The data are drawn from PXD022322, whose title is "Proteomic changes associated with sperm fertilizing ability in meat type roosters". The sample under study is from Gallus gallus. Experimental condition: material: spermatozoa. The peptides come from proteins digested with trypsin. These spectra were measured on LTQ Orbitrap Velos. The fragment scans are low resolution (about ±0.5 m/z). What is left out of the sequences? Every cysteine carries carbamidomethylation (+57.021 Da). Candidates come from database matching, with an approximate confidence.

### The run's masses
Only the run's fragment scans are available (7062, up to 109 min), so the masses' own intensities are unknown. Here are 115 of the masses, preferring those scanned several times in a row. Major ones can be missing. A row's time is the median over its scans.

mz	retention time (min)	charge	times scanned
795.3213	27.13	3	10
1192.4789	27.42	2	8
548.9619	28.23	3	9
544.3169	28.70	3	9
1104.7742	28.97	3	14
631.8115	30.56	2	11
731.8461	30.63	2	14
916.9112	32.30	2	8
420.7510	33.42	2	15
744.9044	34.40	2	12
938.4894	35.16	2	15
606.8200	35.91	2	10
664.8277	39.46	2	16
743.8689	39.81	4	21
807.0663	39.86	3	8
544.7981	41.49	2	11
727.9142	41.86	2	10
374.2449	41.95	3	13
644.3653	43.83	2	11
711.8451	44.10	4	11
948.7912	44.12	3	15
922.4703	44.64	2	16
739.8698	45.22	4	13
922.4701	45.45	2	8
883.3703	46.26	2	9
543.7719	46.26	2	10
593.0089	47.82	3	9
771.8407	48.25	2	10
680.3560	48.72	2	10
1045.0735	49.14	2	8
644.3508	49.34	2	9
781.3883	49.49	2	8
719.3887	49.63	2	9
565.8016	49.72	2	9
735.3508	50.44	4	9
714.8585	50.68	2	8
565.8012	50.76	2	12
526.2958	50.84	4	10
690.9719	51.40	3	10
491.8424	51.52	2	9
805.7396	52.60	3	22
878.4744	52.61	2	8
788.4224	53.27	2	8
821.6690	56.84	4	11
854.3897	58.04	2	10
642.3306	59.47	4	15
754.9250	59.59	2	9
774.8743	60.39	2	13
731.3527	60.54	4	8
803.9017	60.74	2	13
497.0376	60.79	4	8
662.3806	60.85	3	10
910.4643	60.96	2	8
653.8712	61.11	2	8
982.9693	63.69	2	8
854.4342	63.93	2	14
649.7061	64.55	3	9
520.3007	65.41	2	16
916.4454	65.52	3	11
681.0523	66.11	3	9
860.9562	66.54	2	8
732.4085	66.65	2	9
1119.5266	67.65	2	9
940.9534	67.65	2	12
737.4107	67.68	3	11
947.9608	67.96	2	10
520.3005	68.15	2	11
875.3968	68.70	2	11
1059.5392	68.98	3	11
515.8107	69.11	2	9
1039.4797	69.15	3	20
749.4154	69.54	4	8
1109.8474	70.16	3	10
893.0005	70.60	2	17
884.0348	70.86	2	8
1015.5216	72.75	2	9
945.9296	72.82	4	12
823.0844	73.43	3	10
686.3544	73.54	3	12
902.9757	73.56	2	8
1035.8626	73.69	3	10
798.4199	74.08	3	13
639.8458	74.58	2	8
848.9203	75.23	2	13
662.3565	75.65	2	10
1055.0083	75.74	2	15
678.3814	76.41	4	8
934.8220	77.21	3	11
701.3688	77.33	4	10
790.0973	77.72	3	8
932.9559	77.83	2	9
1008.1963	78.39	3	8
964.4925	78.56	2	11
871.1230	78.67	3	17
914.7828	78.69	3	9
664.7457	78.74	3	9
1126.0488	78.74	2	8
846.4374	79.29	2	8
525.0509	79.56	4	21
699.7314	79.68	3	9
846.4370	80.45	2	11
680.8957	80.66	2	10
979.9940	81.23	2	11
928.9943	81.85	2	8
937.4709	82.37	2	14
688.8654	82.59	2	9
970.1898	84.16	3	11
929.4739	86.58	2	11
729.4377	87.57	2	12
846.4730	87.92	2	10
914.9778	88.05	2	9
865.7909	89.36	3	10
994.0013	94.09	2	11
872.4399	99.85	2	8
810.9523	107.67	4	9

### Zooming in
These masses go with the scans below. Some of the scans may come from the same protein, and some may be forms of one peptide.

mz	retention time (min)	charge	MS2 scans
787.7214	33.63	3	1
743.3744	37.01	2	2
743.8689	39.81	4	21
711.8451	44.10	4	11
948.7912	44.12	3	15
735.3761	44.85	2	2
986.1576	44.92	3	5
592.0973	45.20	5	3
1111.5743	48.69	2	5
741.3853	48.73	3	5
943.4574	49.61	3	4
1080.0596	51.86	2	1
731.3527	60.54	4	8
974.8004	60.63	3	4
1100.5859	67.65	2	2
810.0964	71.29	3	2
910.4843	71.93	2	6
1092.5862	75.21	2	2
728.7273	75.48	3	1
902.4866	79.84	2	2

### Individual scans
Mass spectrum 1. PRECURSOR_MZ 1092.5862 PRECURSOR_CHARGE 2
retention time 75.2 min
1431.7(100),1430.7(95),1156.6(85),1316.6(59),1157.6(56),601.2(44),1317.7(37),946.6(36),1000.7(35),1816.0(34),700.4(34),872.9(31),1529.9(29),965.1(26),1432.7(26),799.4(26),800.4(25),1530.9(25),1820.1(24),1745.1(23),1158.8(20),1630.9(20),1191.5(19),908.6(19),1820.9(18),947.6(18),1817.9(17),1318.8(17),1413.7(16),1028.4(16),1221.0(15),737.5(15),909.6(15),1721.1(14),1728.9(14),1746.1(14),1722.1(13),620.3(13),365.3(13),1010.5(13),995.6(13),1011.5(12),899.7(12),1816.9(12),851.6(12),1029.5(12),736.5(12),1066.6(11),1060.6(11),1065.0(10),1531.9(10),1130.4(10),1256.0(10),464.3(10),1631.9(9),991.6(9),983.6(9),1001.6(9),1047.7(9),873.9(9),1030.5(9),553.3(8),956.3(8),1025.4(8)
Fragment matches: y3 +MSK at 365.3 | y4 +V at 464.3 | y5 +H at 601.2 | y6 +V at 700.4 | y7 +V at 799.4 | y8 +F at 946.6 | y10 +PL at 1156.6 | y11 +C at 1316.6 | y12 +N at 1430.7 | y13 +V at 1529.9 | y14 +T at 1630.9 | y15^2+ +N at 872.9 | y16 +A at 1816.0 | y16^2+ at 908.6 | y17^2+ +I at 965.1 | y18^2+ +A at 1000.7 | b10 at 1028.4 | b16 at 1721.1 | b17 +V at 1820.1 | y12-NH3 at 1413.7 | b8-H2O at 736.5 | b8-NH3 at 737.5 | b10-H2O at 1010.5 | y8 13C at 947.6 | b10 13C at 1029.5 | y10 13C at 1157.6 | y11 13C at 1317.7 | y12 13C at 1431.7 | y13 13C at 1530.9 | y14 13C at 1631.9 | b16 13C at 1722.1 | y16 13C at 1816.9 | b17 13C at 1820.9
Peptide candidates:
#1 AIAIANTVNCPLFVVHVMSK (confidence 99%)

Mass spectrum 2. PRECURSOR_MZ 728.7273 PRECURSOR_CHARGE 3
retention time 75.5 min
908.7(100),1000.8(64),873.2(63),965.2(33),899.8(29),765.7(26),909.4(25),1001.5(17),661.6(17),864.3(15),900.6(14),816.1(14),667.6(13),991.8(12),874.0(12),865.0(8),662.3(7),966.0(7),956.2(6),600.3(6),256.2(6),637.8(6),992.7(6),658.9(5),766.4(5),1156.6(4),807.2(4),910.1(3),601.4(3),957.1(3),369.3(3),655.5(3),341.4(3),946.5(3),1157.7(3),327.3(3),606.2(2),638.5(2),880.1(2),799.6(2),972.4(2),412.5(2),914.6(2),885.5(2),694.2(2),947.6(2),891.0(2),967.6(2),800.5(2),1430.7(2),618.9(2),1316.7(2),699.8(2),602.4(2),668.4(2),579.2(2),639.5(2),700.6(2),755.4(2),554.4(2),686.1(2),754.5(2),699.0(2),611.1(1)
Same neutral mass as scan 1, at another charge and at about the same time. The peaks in common include that scan's y7, y8, y10, y11, y15^2+, y16^2+, y17^2+ and y18^2+.
Fragment matches: y7 at 799.6 | y8 +F at 946.5 | y10 +PL at 1156.6 | y11 +C at 1316.7 | y11^2+ at 658.9 | y13^2+ +VN at 765.7 | y14^2+ +T at 816.1 | y15^2+ +N at 873.2 | y16^2+ +A at 908.7 | y16^3+ at 606.2 | y17^2+ +I at 965.2 | y18^2+ +A at 1000.8 | y18^3+ at 667.6 | b3 +AIA at 256.2 | b4 +I at 369.3 | b7 +ANT at 655.5 | y14-H2O^2+ at 807.2 | y17-H2O^2+ at 956.2 | y18-H2O^3+ at 661.6 | y15-H2O^2+ or y15-NH3^2+ at 864.3 | y16-H2O^2+ or y16-NH3^2+ at 899.8 | y18-H2O^2+ or y18-NH3^2+ at 991.8 | y8 13C at 947.6 | y10 13C at 1157.7
Peptide candidates:
#1 AIAIANTVNCPLFVVHVMSK (confidence 99%)

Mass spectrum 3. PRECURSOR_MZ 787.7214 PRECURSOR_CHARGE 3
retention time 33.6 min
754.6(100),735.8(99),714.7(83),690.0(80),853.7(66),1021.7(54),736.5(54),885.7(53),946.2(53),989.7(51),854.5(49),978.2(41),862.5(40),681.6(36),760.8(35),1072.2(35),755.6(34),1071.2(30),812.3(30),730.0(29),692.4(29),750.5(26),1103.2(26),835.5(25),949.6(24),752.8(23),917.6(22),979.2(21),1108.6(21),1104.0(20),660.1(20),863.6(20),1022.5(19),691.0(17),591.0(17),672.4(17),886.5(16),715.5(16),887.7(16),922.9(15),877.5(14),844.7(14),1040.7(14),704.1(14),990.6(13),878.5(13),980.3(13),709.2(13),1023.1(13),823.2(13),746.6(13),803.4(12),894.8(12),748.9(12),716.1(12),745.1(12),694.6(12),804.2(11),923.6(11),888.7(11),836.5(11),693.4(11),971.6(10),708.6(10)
Fragment matches: y7 at 692.4 | y9 +AV at 862.5 | y11 +FV at 1108.6 | y13^2+ +NR at 690.0 | y14^2+ +E at 754.6 | y16^2+ +M[Oxidation]D at 885.7 | y17^2+ +K at 949.6 | y18^2+ +G at 978.2 | y19^2+ +S at 1021.7 | y20^2+ +Y at 1103.2 | y20^3+ at 735.8 | b13^2+ at 750.5 | b15^2+ +AV at 835.5 | y7 13C at 693.4 | y9 13C at 863.6
Peptide candidates:
#1 GVYSGKM[Oxidation]DENRFVAVTSTNAAK (confidence 99%)

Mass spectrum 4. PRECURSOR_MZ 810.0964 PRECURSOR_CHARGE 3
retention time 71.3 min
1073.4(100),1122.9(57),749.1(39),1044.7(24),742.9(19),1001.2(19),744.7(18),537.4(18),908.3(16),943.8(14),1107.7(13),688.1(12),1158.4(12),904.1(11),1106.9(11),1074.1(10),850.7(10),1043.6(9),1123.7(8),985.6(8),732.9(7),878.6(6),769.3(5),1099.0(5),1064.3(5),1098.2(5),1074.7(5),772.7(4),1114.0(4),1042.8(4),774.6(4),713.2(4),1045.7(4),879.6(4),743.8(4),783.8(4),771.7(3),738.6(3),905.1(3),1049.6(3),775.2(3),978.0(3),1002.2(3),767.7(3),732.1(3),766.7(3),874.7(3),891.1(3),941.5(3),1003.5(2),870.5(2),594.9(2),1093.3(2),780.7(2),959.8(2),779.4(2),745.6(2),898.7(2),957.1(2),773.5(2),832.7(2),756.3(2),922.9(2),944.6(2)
Fragment matches: y10^2+ at 537.4 | y12^2+ +WD at 688.1 | y13^2+ +I at 744.7 | y15^2+ +IV at 850.7 | y16^2+ +D at 908.3 | y17^2+ +A at 943.8 | y18^2+ +D at 1001.2 | y19^2+ +S at 1044.7 | y21^2+ +VG at 1122.9 | y21^3+ at 749.1 | y22^2+ +A at 1158.4 | b10 at 941.5 | y20^2+ or y10 at 1073.4
Peptide candidates:
#1 IAVGSDADIVIWDPEATRTISAK (confidence 99%)

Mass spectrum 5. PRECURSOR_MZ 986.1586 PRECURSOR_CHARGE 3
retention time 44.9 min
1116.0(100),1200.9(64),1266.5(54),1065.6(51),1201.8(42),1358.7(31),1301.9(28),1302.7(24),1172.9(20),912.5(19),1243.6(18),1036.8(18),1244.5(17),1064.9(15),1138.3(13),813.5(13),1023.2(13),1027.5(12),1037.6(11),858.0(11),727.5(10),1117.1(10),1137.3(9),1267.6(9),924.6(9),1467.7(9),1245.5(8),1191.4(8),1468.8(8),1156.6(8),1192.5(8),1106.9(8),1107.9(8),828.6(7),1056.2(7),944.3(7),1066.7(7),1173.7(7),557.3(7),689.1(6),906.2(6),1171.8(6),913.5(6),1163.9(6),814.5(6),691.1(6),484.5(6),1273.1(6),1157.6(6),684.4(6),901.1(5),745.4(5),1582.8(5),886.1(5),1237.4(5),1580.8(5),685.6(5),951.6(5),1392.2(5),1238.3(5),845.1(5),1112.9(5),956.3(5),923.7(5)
Fragment matches: y6 at 684.4 | y7 +E at 813.5 | y8 +V at 912.5 | y9 +D at 1027.5 | y10 +E at 1156.6 | y11 +S at 1243.6 | y13 +SH at 1467.7 | y14 +L at 1580.8 | y17^2+ +GHA at 923.7 | y19^2+ +PE at 1036.8 | y20^2+ +G at 1064.9 | y23^2+ +GIT at 1200.9 | y24^2+ +M at 1266.5 | y25^2+ +A at 1301.9 | b5 at 557.3 | b7 +GI at 727.5 | b8 +T at 828.6 | b14^2+ at 689.1 | b15^2+ +L at 745.4 | b18^2+ +SHS at 901.1 | b20^2+ +ED at 1023.2 | b22^2+ +VE at 1137.3 | b23^2+ +A at 1172.9 | y7 13C at 814.5 | y8 13C at 913.5 | y10 13C at 1157.6 | y11 13C at 1244.5 | y13 13C at 1468.8
Peptide candidates:
#1 KLLAMGITGPEGHALSHSEDVEAEATHR (confidence 99%)

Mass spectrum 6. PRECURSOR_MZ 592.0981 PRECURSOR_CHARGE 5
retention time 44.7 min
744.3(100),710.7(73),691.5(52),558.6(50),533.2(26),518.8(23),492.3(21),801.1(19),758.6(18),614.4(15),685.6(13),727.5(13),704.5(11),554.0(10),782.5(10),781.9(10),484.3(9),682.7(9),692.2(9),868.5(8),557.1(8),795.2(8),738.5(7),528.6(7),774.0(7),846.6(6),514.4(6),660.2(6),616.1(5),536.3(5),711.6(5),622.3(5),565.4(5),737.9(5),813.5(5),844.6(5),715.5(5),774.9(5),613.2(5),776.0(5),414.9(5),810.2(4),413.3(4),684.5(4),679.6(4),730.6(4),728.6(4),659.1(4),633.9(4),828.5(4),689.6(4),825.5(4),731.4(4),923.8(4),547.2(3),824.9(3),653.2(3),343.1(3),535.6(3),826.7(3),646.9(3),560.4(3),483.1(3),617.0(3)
Same neutral mass as scan 5, in a different charge state and at about the same time. The peaks in common include scan 5's b7, b8, y6 and y7.
Fragment matches: y3 +THR at 413.3 | y4 +A at 484.3 | y5 +E at 613.2 | y6 +A at 684.5 | y7 +E at 813.5 | y19^3+ at 691.5 | y20^3+ +G at 710.7 | y21^3+ +T at 744.3 | y23^3+ +GI at 801.1 | b6 at 614.4 | b7 +I at 727.5 | b8 +T at 828.5 | b20^3+ at 682.7 | b22^3+ +VE at 758.6 | y22^3+ or y14-H2O^2+ at 781.9 | b9-NH3 or y25^3+ at 868.5 | b7 13C at 728.6
Peptide candidates:
#1 KLLAMGITGPEGHALSHSEDVEAEATHR (confidence 99%)

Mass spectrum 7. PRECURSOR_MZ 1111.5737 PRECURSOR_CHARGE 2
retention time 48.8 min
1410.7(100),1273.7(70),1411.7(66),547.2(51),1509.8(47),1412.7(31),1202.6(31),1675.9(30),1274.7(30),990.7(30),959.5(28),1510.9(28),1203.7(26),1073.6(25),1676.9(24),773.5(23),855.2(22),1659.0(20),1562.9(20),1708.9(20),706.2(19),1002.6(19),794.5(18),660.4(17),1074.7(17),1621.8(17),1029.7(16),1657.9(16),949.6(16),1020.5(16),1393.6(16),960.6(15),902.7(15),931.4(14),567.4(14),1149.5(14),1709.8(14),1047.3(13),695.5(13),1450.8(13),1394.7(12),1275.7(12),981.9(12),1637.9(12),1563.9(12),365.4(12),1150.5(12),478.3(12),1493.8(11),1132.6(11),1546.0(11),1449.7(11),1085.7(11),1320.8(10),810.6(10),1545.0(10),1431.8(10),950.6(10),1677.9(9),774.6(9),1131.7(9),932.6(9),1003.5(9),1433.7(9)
Fragment matches: y5 at 547.2 | y6 +I at 660.4 | y7 +L at 773.5 | y9 +GE at 959.5 | y10 +N at 1073.6 | y11 +E at 1202.6 | y12 +A at 1273.7 | y13 +H at 1410.7 | y14 +V at 1509.8 | y15 +Q at 1637.9 | y16 +A at 1708.9 | y16^2+ at 855.2 | y19^2+ +GTI at 990.7 | y20^2+ +L at 1047.3 | b9 at 949.6 | b10 +A at 1020.5 | b11 +E at 1149.5 | b13 +NG at 1320.8 | b14 +E at 1449.7 | b15 +L at 1562.9 | b16 +I at 1675.9 | b6-H2O at 567.4 | b7-H2O at 695.5 | b8-H2O at 794.5 | b10-H2O at 1002.6 | b11-NH3 at 1132.6 | b14-H2O at 1431.8 | b16-H2O at 1657.9 | y8 or y17-H2O^2+ at 902.7 | y7 13C at 774.6 | b9 13C at 950.6 | y9 13C at 960.6 | b10-H2O 13C at 1003.5 | y10 13C at 1074.7 | b11 13C at 1150.5 | y11 13C at 1203.7 | y12 13C at 1274.7 | y13 13C at 1411.7 | y14 13C at 1510.9 | b15 13C at 1563.9 | b16 13C at 1676.9 | y16 13C at 1709.8
Peptide candidates:
#1 ELGTIAQVHAENGELISQNAK (confidence 99%)

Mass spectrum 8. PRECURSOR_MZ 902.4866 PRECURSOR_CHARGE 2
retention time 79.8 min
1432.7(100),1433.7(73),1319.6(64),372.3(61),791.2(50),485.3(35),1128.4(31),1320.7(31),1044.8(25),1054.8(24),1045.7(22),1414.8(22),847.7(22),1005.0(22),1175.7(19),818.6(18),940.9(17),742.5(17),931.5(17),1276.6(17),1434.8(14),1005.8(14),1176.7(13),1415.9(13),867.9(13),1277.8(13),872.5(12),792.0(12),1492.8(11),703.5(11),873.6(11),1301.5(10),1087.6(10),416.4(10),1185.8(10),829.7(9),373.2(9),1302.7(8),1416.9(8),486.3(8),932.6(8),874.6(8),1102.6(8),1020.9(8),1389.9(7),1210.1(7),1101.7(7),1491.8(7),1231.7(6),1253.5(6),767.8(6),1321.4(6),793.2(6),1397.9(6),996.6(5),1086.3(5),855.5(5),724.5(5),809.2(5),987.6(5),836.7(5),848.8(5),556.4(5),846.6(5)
Fragment matches: y3 +PQK at 372.3 | y4 +I at 485.3 | y5 +A at 556.4 | y6 +F at 703.5 | y7 +D at 818.6 | y8 +I at 931.5 | y9 +I at 1044.8 | y10 +M at 1175.7 | y11 +T at 1276.6 | y13 +GT at 1434.8 | y14 +G at 1491.8 | b12 at 1101.7 | b14 +FA at 1319.6 | b15 +I at 1432.7 | b10-H2O at 855.5 | b15-H2O at 1414.8 | y3 13C at 373.2 | y4 13C at 486.3 | y8 13C at 932.6 | y10 13C at 1176.7 | y11 13C at 1277.8 | b14 13C at 1320.7 | b15-H2O 13C at 1415.9 | b15 13C at 1433.7
Peptide candidates:
#1 AAVAGGTTMIIDFAIPQK (confidence 99%)

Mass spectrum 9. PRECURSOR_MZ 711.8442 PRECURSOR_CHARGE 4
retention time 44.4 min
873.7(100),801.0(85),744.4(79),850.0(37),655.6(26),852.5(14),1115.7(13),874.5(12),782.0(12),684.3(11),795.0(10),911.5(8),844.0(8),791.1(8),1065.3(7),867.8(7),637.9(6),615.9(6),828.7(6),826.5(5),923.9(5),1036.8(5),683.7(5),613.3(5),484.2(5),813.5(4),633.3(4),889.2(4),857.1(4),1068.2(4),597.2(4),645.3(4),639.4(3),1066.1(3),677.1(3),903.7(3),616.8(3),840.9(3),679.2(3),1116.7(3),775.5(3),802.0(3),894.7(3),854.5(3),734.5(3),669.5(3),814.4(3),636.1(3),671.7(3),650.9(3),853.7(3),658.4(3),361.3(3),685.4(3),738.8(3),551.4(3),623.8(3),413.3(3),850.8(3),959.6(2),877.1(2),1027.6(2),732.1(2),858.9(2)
Compared with scan 6, the neutral mass is about 112.11 Da lighter. Shared peaks include that scan's y3, y5, y6, y21^3+ and y23^3+.
Fragment matches: y3 +THR at 413.3 | y5 +EA at 613.3 | y6 +A at 684.3 | y13^2+ at 734.5 | y15^2+ +AL at 826.5 | y21^2+ at 1115.7 | y21^3+ at 744.4 | y23^3+ +GI at 801.0 | y24^3+ +M[Oxidation] at 850.0 | y25^3+ +A at 873.7 | b9-H2O at 852.5 | y23-H2O^3+ or y23-NH3^3+ at 795.0 | y6 13C at 685.4 | b9-H2O 13C at 853.7
Peptide candidates:
#1 LLAM[Oxidation]GITGPEGHALSHSEDVEAEATHR (confidence 99%)

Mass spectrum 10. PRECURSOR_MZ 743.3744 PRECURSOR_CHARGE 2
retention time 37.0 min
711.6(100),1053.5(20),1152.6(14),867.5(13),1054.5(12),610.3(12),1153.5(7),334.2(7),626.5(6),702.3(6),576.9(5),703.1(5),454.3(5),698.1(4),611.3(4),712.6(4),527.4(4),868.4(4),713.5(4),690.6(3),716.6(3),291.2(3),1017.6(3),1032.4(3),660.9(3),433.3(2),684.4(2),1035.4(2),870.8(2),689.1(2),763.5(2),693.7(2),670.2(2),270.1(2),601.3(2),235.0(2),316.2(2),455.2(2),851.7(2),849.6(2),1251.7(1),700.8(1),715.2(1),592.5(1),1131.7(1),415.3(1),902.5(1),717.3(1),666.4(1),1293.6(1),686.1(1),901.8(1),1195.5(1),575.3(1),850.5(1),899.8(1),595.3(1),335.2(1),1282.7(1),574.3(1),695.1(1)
Fragment matches: y3 +SGK at 291.2 | y4 +Y at 454.3 | y6 +GV at 610.3 | y8 +EK at 867.5 | y9 +W at 1053.5 | y9^2+ at 527.4 | y10 +V at 1152.6 | y10^2+ at 576.9 | y11^2+ +V at 626.5 | b3 +M[Oxidation]SV at 334.2 | b4 +V at 433.3 | b9 at 1032.4 | y12-H2O^2+ at 660.9 | y4 13C at 455.2 | y6 13C at 611.3 | y8 13C at 868.4 | y9 13C at 1054.5 | y10 13C at 1153.5
Peptide candidates:
#1 M[Oxidation]SVVWEKGVYSGK (confidence 99%)

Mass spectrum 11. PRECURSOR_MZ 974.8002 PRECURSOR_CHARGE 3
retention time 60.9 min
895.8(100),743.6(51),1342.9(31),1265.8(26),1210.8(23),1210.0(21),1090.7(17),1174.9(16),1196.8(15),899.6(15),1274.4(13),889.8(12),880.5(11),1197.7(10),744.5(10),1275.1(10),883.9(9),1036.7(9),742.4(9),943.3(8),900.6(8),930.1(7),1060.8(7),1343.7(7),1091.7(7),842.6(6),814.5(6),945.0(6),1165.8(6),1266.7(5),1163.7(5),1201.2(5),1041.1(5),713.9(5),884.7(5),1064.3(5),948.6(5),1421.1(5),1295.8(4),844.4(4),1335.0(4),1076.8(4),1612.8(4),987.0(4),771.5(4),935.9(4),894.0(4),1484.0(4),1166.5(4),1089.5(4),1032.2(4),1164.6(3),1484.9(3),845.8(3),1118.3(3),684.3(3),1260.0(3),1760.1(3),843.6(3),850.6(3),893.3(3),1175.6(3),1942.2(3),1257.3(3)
Fragment matches: y7 at 743.6 | y8 +V at 842.6 | y9 +G at 899.6 | y10 +H at 1036.7 | y11 +C at 1196.8 | y12 +V at 1295.8 | y13^2+ +M at 713.9 | y14 +G at 1484.0 | y14^2+ at 742.4 | y15 +E at 1612.8 | y16 +F at 1760.1 | y16^2+ at 880.5 | y17^2+ +V at 930.1 | y18^2+ +N at 987.0 | y19^2+ +F at 1060.8 | y21^2+ +NN at 1174.9 | y22^2+ +A at 1210.0 | y23^2+ +Q at 1274.4 | y24^2+ +H at 1342.9 | y24^3+ at 895.8 | b10 at 1163.7 | b14^2+ at 814.5 | b18^2+ at 1041.1 | b19^2+ +V at 1090.7 | y24-H2O^3+ at 889.8 | b23-H2O^2+ or y23-NH3^2+ at 1265.8 | y7 13C at 744.5 | y8 13C at 843.6 | y9 13C at 900.6 | b10 13C at 1164.6 | y11 13C at 1197.7 | y14 13C at 1484.9
Peptide candidates:
#1 THHQANNFNVFEGMVCHGVPVATISR (confidence 99%)

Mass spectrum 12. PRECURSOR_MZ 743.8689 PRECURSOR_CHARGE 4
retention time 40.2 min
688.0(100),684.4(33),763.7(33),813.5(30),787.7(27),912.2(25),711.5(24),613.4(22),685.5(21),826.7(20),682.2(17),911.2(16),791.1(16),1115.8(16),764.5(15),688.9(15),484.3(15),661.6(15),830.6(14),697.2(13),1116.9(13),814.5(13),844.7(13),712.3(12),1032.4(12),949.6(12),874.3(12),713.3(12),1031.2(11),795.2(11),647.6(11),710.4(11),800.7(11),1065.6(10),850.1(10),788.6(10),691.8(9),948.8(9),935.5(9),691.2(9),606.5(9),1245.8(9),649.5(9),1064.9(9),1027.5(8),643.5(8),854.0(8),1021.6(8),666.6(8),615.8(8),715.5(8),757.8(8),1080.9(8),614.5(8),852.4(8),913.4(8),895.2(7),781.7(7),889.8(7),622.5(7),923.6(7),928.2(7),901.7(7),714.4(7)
Compared with scan 6, this peptide measures about 15.99 Da heavier. Recurring here: scan 6's y4, y6 and y7. Moved by the same mass, divided by the ion's charge: scan 6's b22^3+ to 763.7.
Fragment matches: y4 at 484.3 | y6 +AE at 684.4 | y7 +E at 813.5 | y9 +DV at 1027.5 | y11^2+ +SE at 622.5 | y14^2+ +LSH at 791.1 | y15^2+ +A at 826.7 | y16^2+ +H at 895.2 | y17^2+ +G at 923.6 | y21^2+ at 1115.8 | b9 at 901.7 | b13^2+ at 661.6 | b14^2+ +A at 697.2 | b20^2+ at 1031.2 | b21^2+ +V at 1080.9 | b22^3+ +E at 763.7 | y5 or b6-NH3 at 613.4 | b20^3+ or b14-H2O^2+ at 688.0 | y7 13C at 814.5
Peptide candidates:
#1 KLLAM[Oxidation]GITGPEGHALSHSEDVEAEATHR (confidence 99%)

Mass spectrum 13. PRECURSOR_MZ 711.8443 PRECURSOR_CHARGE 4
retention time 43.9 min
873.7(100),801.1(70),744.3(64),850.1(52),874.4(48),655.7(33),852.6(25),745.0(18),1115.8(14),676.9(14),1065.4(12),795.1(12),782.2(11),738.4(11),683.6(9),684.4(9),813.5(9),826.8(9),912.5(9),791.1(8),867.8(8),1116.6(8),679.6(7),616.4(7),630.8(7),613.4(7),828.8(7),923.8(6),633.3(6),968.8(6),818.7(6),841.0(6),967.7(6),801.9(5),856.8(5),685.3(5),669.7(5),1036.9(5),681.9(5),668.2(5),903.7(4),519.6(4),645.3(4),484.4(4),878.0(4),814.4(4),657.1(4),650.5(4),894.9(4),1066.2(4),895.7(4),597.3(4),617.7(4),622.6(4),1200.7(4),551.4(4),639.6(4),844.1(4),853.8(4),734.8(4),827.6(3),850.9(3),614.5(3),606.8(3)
The same precursor as scan 9. Recurring here: that scan's y5, y6, y15^2+, y21^2+, y21^3+, y23^3+, y24^3+ and y25^3+.
Fragment matches: y5 at 613.4 | y6 +A at 684.4 | y7 +E at 813.5 | y8 +V at 912.5 | y14^2+ at 791.1 | y15^2+ +A at 826.8 | y20^2+ at 1065.4 | y21^2+ +T at 1115.8 | y21^3+ at 744.3 | y23^2+ +GI at 1200.7 | y23^3+ at 801.1 | y24^3+ +M[Oxidation] at 850.1 | y25^3+ +A at 873.7 | b22^2+ at 1116.6 | b22^3+ at 745.0 | b9-H2O at 852.6 | y5 13C at 614.5 | y6 13C at 685.3 | y7 13C at 814.4 | b9-H2O 13C at 853.8
Peptide candidates:
#1 LLAM[Oxidation]GITGPEGHALSHSEDVEAEATHR (confidence 99%)

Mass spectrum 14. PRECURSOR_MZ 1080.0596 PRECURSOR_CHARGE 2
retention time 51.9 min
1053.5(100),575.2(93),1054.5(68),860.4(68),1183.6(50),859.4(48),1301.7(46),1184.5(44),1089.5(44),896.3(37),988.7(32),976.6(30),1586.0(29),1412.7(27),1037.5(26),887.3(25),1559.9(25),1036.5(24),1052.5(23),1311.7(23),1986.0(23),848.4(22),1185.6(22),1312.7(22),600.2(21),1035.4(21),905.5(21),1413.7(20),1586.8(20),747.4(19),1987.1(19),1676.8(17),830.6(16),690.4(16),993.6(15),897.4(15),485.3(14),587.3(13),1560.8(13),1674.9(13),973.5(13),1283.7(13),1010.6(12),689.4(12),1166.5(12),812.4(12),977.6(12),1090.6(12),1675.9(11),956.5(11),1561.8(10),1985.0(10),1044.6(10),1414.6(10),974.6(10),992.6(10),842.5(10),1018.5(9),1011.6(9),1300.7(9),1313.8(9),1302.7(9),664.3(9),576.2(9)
Fragment matches: y5 at 575.2 | y6 +N at 689.4 | y8 +GL at 859.4 | y9 +N at 973.5 | y11 +IP at 1183.6 | y12 +K at 1311.7 | y13 +T at 1412.7 | y14 +F at 1559.9 | y15 +D at 1674.9 | y19^2+ at 1044.6 | b5 at 485.3 | b6 +D at 600.2 | b7 +F at 747.4 | b8 +T at 848.4 | b9 +K at 976.6 | b10 +I at 1089.5 | b12 +PN at 1300.7 | b19 at 1985.0 | y9-NH3 at 956.5 | y10-H2O at 1052.5 | y10-NH3 at 1053.5 | b12-NH3 at 1283.7 | y5 13C at 576.2 | y9 13C at 974.6 | b9 13C at 977.6 | y10-NH3 13C at 1054.5 | b10 13C at 1090.6 | y11 13C at 1184.5 | y12 13C at 1312.7 | y13 13C at 1413.7 | y14 13C at 1560.8 | y15 13C at 1675.9
Peptide candidates:
#1 ALGKDDFTKIPNGLNGVEDR (confidence 99%)

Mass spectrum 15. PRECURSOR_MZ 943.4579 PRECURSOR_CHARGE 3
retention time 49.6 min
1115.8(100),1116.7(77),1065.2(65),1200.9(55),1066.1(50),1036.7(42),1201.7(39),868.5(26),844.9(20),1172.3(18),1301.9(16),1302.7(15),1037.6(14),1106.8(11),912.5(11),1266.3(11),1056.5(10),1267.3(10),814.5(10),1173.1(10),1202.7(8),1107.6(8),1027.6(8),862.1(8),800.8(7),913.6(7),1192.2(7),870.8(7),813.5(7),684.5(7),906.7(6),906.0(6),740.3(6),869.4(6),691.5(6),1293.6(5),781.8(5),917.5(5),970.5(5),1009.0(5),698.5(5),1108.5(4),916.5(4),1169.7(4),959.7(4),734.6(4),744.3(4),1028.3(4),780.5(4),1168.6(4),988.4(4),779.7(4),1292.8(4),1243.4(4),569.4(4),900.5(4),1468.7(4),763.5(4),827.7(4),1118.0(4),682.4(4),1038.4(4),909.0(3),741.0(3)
Against scan 9, this peptide measures about 16.00 Da lighter. Shared peaks include scan 9's y6, y13^2+ and y21^2+. Shifted by that mass, divided by the ion's charge: scan 9's y24^3+ to 844.9, y25^3+ to 868.5.
Fragment matches: y6 at 684.5 | y7 +E at 813.5 | y8 +V at 912.5 | y11 +SED at 1243.4 | y13^2+ +SH at 734.6 | y19^2+ at 1036.7 | y20^2+ +G at 1065.2 | y21^2+ +T at 1115.8 | y22^2+ +I at 1172.3 | y23^2+ +G at 1200.9 | y24^2+ +M at 1266.3 | y24^3+ at 844.9 | y25^2+ +A at 1301.9 | y25^3+ at 868.5 | b7-H2O at 682.4 | y21-H2O^2+ or y21-NH3^2+ at 1106.8 | y8 13C at 913.6
Peptide candidates:
#1 LLAMGITGPEGHALSHSEDVEAEATHR (confidence 99%)

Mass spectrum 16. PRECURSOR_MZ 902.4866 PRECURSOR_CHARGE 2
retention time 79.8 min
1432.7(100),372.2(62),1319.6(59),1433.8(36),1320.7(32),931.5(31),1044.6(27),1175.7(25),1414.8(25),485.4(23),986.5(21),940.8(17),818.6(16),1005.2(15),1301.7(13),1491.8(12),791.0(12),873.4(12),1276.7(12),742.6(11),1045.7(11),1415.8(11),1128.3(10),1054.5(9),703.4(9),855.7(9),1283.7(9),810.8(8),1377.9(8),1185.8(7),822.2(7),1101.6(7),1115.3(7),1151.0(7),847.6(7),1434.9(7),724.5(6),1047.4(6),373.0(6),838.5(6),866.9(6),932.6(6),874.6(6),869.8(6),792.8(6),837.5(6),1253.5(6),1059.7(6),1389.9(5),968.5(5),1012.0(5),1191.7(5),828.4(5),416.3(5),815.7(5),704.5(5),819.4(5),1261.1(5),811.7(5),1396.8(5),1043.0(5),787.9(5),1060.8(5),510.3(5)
Same precursor as scan 8 and at about the same time. The peaks in common include scan 8's y4, y6, y7, y8, y9, y10, y11 and y14.
Fragment matches: y3 +PQK at 372.2 | y4 +I at 485.4 | y6 +FA at 703.4 | y7 +D at 818.6 | y8 +I at 931.5 | y9 +I at 1044.6 | y10 +M at 1175.7 | y11 +T at 1276.7 | y14 +GGT at 1491.8 | y17^2+ +AVA at 866.9 | b10 at 873.4 | b11 +I at 986.5 | b12 +D at 1101.6 | b14 +FA at 1319.6 | b15 +I at 1432.7 | b7-H2O at 510.3 | b11-H2O at 968.5 | b14-H2O at 1301.7 | b15-H2O at 1414.8 | y6 13C at 704.5 | b10 13C at 874.6 | y8 13C at 932.6 | y9 13C at 1045.7 | b14 13C at 1320.7 | b15-H2O 13C at 1415.8 | b15 13C at 1433.8
Peptide candidates:
#1 AAVAGGTTMIIDFAIPQK (confidence 99%)

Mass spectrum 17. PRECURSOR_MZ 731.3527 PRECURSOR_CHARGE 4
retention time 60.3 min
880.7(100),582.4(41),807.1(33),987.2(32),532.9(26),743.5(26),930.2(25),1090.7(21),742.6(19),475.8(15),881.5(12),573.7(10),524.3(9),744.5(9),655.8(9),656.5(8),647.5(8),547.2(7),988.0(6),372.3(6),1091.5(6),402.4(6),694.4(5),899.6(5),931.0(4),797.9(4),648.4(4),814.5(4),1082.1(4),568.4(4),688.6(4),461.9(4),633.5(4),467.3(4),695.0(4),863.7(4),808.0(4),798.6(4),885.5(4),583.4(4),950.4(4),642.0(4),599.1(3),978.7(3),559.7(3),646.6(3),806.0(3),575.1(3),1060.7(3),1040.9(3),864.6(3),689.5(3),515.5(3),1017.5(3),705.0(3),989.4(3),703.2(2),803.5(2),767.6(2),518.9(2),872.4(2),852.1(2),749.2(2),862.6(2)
The same neutral mass as scan 11, at another charge. Recurring here: scan 11's b19^2+, y7, y9, y14^2+, y16^2+, y17^2+, y18^2+ and y19^2+.
Fragment matches: y7 at 743.5 | y9 +GV at 899.6 | y14^2+ at 742.6 | y15^2+ +E at 807.1 | y16^2+ +F at 880.7 | y17^2+ +V at 930.2 | y18^2+ +N at 987.2 | y19^2+ +F at 1060.7 | b5 at 575.1 | b8 +NNF at 950.4 | b8^2+ at 475.8 | b9^2+ +N at 532.9 | b10^2+ +V at 582.4 | b11^2+ +F at 655.8 | b19^2+ at 1090.7 | y7 13C at 744.5
Peptide candidates:
#1 THHQANNFNVFEGMVCHGVPVATISR (confidence 99%)

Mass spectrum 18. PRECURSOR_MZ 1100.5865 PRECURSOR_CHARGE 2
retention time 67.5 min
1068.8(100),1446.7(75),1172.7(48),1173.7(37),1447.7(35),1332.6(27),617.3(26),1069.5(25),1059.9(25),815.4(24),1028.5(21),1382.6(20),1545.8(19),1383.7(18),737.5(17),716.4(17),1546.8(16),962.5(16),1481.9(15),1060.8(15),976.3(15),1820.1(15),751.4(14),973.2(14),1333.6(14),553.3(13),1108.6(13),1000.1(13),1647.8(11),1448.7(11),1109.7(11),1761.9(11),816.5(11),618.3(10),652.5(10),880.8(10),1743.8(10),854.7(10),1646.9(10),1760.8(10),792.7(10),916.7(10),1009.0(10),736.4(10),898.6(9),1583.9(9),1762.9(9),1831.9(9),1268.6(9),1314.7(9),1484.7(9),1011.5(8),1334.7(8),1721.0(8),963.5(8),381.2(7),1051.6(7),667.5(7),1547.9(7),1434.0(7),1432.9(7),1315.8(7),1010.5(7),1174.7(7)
Against scan 2, the neutral mass is about 16.00 Da heavier. Moved by the same mass, divided by the ion's charge: that scan's y7 to 815.4, y8 to 962.5, y10 to 1172.7, y11 to 1332.6, y16^2+ to 916.7.
Fragment matches: y3 +M[Oxidation]SK at 381.2 | y5 +HV at 617.3 | y6 +V at 716.4 | y7 +V at 815.4 | y8 +F at 962.5 | y10 +PL at 1172.7 | y11 +C at 1332.6 | y12 +N at 1446.7 | y13 +V at 1545.8 | y14 +T at 1646.9 | y15 +N at 1760.8 | y16 +A at 1831.9 | y16^2+ at 916.7 | y17^2+ +I at 973.2 | b10 at 1028.5 | b14 at 1484.7 | b15 +V at 1583.9 | b16 +H at 1721.0 | b17 +V at 1820.1 | y11-H2O at 1314.7 | y15-NH3 at 1743.8 | b8-H2O at 736.4 | b8-NH3 at 737.5 | b10-H2O at 1010.5 | b10-NH3 at 1011.5 | b11-NH3 at 1108.6 | y5 13C at 618.3 | y7 13C at 816.5 | y8 13C at 963.5 | b11-NH3 13C at 1109.7 | y10 13C at 1173.7 | y11-H2O 13C at 1315.8 | y11 13C at 1333.6 | y12 13C at 1447.7 | y13 13C at 1546.8 | y14 13C at 1647.8 | y15 13C at 1761.9
Peptide candidates:
#1 AIAIANTVNCPLFVVHVM[Oxidation]SK (confidence 99%)

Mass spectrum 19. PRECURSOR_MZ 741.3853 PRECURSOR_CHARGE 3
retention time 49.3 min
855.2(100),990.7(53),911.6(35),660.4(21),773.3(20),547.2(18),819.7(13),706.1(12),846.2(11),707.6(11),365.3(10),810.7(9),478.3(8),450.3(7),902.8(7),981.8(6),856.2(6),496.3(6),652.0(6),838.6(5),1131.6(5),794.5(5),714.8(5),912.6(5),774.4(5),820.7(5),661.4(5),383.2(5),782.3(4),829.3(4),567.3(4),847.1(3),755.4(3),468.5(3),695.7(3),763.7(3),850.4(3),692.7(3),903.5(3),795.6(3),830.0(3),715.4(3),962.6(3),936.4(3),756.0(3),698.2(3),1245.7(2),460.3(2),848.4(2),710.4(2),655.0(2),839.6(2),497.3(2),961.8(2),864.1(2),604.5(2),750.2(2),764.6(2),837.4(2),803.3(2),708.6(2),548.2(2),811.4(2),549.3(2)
The same neutral mass as scan 7, at another charge and at about the same time. Recurring here: that scan's y5, y6, y16^2+ and y19^2+.
Fragment matches: y4 at 460.3 | y5 +S at 547.2 | y6 +I at 660.4 | y13^2+ at 706.1 | y15^2+ +QV at 819.7 | y16^2+ +A at 855.2 | y17^2+ +I at 911.6 | y19^2+ +GT at 990.7 | b16^2+ at 838.6 | y16-H2O^2+ at 846.2 | b4-H2O at 383.2 | b5-H2O at 496.3 | b6-H2O at 567.3 | b8-H2O at 794.5 | y7 or b15-H2O^2+ at 773.3 | y15-H2O^2+ or y15-NH3^2+ at 810.7 | b5-H2O 13C at 497.3 | y5 13C at 548.2 | y6 13C at 661.4 | b8-H2O 13C at 795.6
Peptide candidates:
#1 ELGTIAQVHAENGELISQNAK (confidence 99%)

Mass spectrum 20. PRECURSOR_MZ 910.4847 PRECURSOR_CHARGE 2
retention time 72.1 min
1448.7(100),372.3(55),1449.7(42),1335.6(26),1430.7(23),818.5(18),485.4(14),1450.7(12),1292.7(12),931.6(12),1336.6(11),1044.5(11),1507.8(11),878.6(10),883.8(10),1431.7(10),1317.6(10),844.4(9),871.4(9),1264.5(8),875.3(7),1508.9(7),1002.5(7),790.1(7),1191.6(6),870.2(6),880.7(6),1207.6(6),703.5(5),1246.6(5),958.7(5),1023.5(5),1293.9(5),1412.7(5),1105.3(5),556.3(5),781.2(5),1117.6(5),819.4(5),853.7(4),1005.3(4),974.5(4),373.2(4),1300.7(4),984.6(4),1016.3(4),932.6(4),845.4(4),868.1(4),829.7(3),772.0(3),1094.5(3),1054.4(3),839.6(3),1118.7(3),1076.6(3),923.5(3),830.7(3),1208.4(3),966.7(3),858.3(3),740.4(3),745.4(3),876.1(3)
Relative to scan 8, this peptide measures about 16.00 Da heavier. Shared peaks include scan 8's y3, y4, y5, y6, y7, y8 and y9. Moved by the same mass: that scan's b12 to 1117.6, b14 to 1335.6, b15 to 1448.7, y10 to 1191.6, y11 to 1292.7.
Fragment matches: y3 +PQK at 372.3 | y4 +I at 485.4 | y5 +A at 556.3 | y6 +F at 703.5 | y7 +D at 818.5 | y8 +I at 931.6 | y9 +I at 1044.5 | y10 +M[Oxidation] at 1191.6 | y11 +T at 1292.7 | y13 +GT at 1450.7 | y14 +G at 1507.8 | y15^2+ +A at 790.1 | y16^2+ +V at 839.6 | b11 at 1002.5 | b12 +D at 1117.6 | b13 +F at 1264.5 | b14 +A at 1335.6 | b15 +I at 1448.7 | b10-H2O at 871.4 | b11-H2O at 984.6 | b13-H2O at 1246.6 | b14-H2O at 1317.6 | b15-H2O at 1430.7 | a11 at 974.5 | y3 13C at 373.2 | y7 13C at 819.4 | y8 13C at 932.6 | b12 13C at 1118.7 | y11 13C at 1293.9 | b14 13C at 1336.6 | b15-H2O 13C at 1431.7 | b15 13C at 1449.7 | y14 13C at 1508.9
Peptide candidates:
#1 AAVAGGTTM[Oxidation]IIDFAIPQK (confidence 99%)

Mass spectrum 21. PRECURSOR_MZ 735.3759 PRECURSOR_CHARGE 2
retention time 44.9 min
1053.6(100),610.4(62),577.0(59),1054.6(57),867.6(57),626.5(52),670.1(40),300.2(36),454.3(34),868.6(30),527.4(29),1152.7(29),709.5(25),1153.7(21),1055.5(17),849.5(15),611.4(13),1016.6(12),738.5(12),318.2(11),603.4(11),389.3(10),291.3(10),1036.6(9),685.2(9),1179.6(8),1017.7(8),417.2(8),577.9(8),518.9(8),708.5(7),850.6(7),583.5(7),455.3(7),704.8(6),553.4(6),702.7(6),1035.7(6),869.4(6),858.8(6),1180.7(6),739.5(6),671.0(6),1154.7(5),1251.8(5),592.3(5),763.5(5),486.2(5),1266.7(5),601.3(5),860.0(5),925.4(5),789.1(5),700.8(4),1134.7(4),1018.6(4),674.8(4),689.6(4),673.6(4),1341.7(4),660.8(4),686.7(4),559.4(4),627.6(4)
Compared with scan 10, this peptide measures about 16.00 Da lighter. The peaks in common include that scan's y4, y6, y8, y9, y9^2+, y10, y10^2+ and y11^2+. Shifted by that mass: that scan's b3 to 318.2, b4 to 417.2, b9 to 1016.6.
Fragment matches: y3 +SGK at 291.3 | y4 +Y at 454.3 | y5 +V at 553.4 | y6 +G at 610.4 | y7 +K at 738.5 | y8 +E at 867.6 | y9 +W at 1053.6 | y9^2+ at 527.4 | y10 +V at 1152.7 | y10^2+ at 577.0 | y11 +V at 1251.8 | y11^2+ at 626.5 | y12^2+ +S at 670.1 | b3 +MSV at 318.2 | b4 +V at 417.2 | b5 +W at 603.4 | b9 at 1016.6 | b10 +Y at 1179.6 | b11 +S at 1266.7 | y6-H2O at 592.3 | y8-H2O at 849.5 | y9-H2O at 1035.7 | y9-NH3 at 1036.6 | y10-H2O at 1134.7 | b3-H2O at 300.2 | a4 at 389.3 | y4 13C at 455.3 | y6 13C at 611.4 | y7 13C at 739.5 | y8 13C at 868.6 | b9 13C at 1017.7 | y9 13C at 1054.6 | y10 13C at 1153.7 | b10 13C at 1180.7
Peptide candidates:
#1 MSVVWEKGVYSGK (confidence 99%)

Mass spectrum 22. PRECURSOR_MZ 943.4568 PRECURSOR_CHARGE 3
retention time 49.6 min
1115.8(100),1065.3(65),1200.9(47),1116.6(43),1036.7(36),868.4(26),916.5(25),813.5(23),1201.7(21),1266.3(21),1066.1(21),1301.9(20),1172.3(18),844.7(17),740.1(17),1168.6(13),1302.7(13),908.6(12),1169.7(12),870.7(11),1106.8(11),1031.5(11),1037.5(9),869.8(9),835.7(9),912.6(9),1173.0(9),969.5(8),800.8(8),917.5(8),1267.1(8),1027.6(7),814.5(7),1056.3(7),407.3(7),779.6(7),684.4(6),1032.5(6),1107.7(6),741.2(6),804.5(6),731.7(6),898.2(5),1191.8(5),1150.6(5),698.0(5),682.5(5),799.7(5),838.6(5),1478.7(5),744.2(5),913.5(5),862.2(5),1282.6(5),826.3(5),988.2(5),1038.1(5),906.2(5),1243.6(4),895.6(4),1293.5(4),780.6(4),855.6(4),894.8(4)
Same precursor as scan 15 and at about the same time. Shared peaks include scan 15's y20^2+, y21^2+, y22^2+, y23^2+, y24^2+, y24^3+, y25^2+ and y25^3+.
Fragment matches: y6 at 684.4 | y7 +E at 813.5 | y7^2+ at 407.3 | y8 +V at 912.6 | y11 +SED at 1243.6 | y18^2+ at 988.2 | y19^2+ +P at 1036.7 | y20^2+ +G at 1065.3 | y21^2+ +T at 1115.8 | y21^3+ at 744.2 | y22^2+ +I at 1172.3 | y23^2+ +G at 1200.9 | y23^3+ at 800.8 | y24^2+ +M at 1266.3 | y24^3+ at 844.7 | y25^2+ +A at 1301.9 | y25^3+ at 868.4 | b23^2+ at 1173.0 | y21-H2O^2+ at 1106.8 | b7-H2O at 682.5 | y7 13C at 814.5 | y8 13C at 913.5
Peptide candidates:
#1 LLAMGITGPEGHALSHSEDVEAEATHR (confidence 99%)

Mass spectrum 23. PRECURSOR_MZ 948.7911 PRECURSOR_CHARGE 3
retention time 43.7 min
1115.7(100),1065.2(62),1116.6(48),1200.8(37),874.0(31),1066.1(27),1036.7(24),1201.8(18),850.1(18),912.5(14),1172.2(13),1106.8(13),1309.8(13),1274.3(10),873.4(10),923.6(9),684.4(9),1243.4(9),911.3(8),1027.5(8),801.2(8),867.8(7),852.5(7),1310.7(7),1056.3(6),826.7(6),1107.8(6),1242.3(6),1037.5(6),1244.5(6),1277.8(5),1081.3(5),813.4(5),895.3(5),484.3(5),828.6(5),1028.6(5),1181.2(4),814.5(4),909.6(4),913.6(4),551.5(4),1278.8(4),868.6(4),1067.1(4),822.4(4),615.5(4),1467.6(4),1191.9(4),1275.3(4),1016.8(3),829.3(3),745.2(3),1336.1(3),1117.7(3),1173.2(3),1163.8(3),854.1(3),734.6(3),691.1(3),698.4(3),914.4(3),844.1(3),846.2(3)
Same neutral mass as scan 13, at another charge and at about the same time. Recurring here: that scan's y6, y7, y8, y20^2+, y21^2+, y23^2+, y24^3+ and y25^3+.
Fragment matches: y6 at 684.4 | y7 +E at 813.4 | y8 +V at 912.5 | y9 +D at 1027.5 | y11 +SE at 1243.4 | y13 +SH at 1467.6 | y17^2+ at 923.6 | y19^2+ +PE at 1036.7 | y20^2+ +G at 1065.2 | y21^2+ +T at 1115.7 | y23^2+ +GI at 1200.8 | y24^2+ +M[Oxidation] at 1274.3 | y24^3+ at 850.1 | y25^2+ +A at 1309.8 | y25^3+ at 873.4 | b6 at 615.5 | b18^2+ at 909.6 | b21^2+ +DVE at 1081.3 | b23^2+ +AE at 1181.2 | b7-H2O at 698.4 | b9-H2O at 852.5 | y22^2+ or b23-H2O^2+ at 1172.2 | y8 13C at 913.6 | y11 13C at 1244.5
Peptide candidates:
#1 LLAM[Oxidation]GITGPEGHALSHSEDVEAEATHR (confidence 99%)

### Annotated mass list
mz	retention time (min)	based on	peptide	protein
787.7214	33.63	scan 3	GVYSGKM[Oxidation]DENRFVAVTSTNAAK	DPYS
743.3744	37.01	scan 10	M[Oxidation]SVVWEKGVYSGK	DPYS
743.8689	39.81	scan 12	KLLAM[Oxidation]GITGPEGHALSHSEDVEAEATHR	DPYS
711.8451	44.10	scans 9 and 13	LLAM[Oxidation]GITGPEGHALSHSEDVEAEATHR	DPYS
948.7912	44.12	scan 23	LLAM[Oxidation]GITGPEGHALSHSEDVEAEATHR	DPYS
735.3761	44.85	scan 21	MSVVWEKGVYSGK	DPYS
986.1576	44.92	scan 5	KLLAMGITGPEGHALSHSEDVEAEATHR	DPYS
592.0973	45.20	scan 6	KLLAMGITGPEGHALSHSEDVEAEATHR	DPYS
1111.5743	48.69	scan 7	ELGTIAQVHAENGELISQNAK	DPYS
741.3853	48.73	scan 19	ELGTIAQVHAENGELISQNAK	DPYS
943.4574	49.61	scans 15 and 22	LLAMGITGPEGHALSHSEDVEAEATHR	DPYS
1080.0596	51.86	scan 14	ALGKDDFTKIPNGLNGVEDR	DPYS
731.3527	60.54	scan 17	THHQANNFNVFEGMVCHGVPVATISR	DPYS
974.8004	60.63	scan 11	THHQANNFNVFEGMVCHGVPVATISR	DPYS
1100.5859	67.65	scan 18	AIAIANTVNCPLFVVHVM[Oxidation]SK	DPYS
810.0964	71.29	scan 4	IAVGSDADIVIWDPEATRTISAK	DPYS
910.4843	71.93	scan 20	AAVAGGTTM[Oxidation]IIDFAIPQK	DPYS
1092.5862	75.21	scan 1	AIAIANTVNCPLFVVHVMSK	DPYS
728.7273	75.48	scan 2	AIAIANTVNCPLFVVHVMSK	DPYS
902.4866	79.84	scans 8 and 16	AAVAGGTTMIIDFAIPQK	DPYS

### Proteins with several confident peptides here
- Scans 1, 2, 3, 4, 5, 6, 7, 8, 9, 10, 11, 12, 13, 14, 15, 16, 17, 18, 19, 20, 21, 22 and 23: 10 peptides of Dihydropyrimidinase (DPYS, A0A8V0YK52). These scans cover residues 134-151, 229-297, 381-429 and 440-488 of its 550 residues.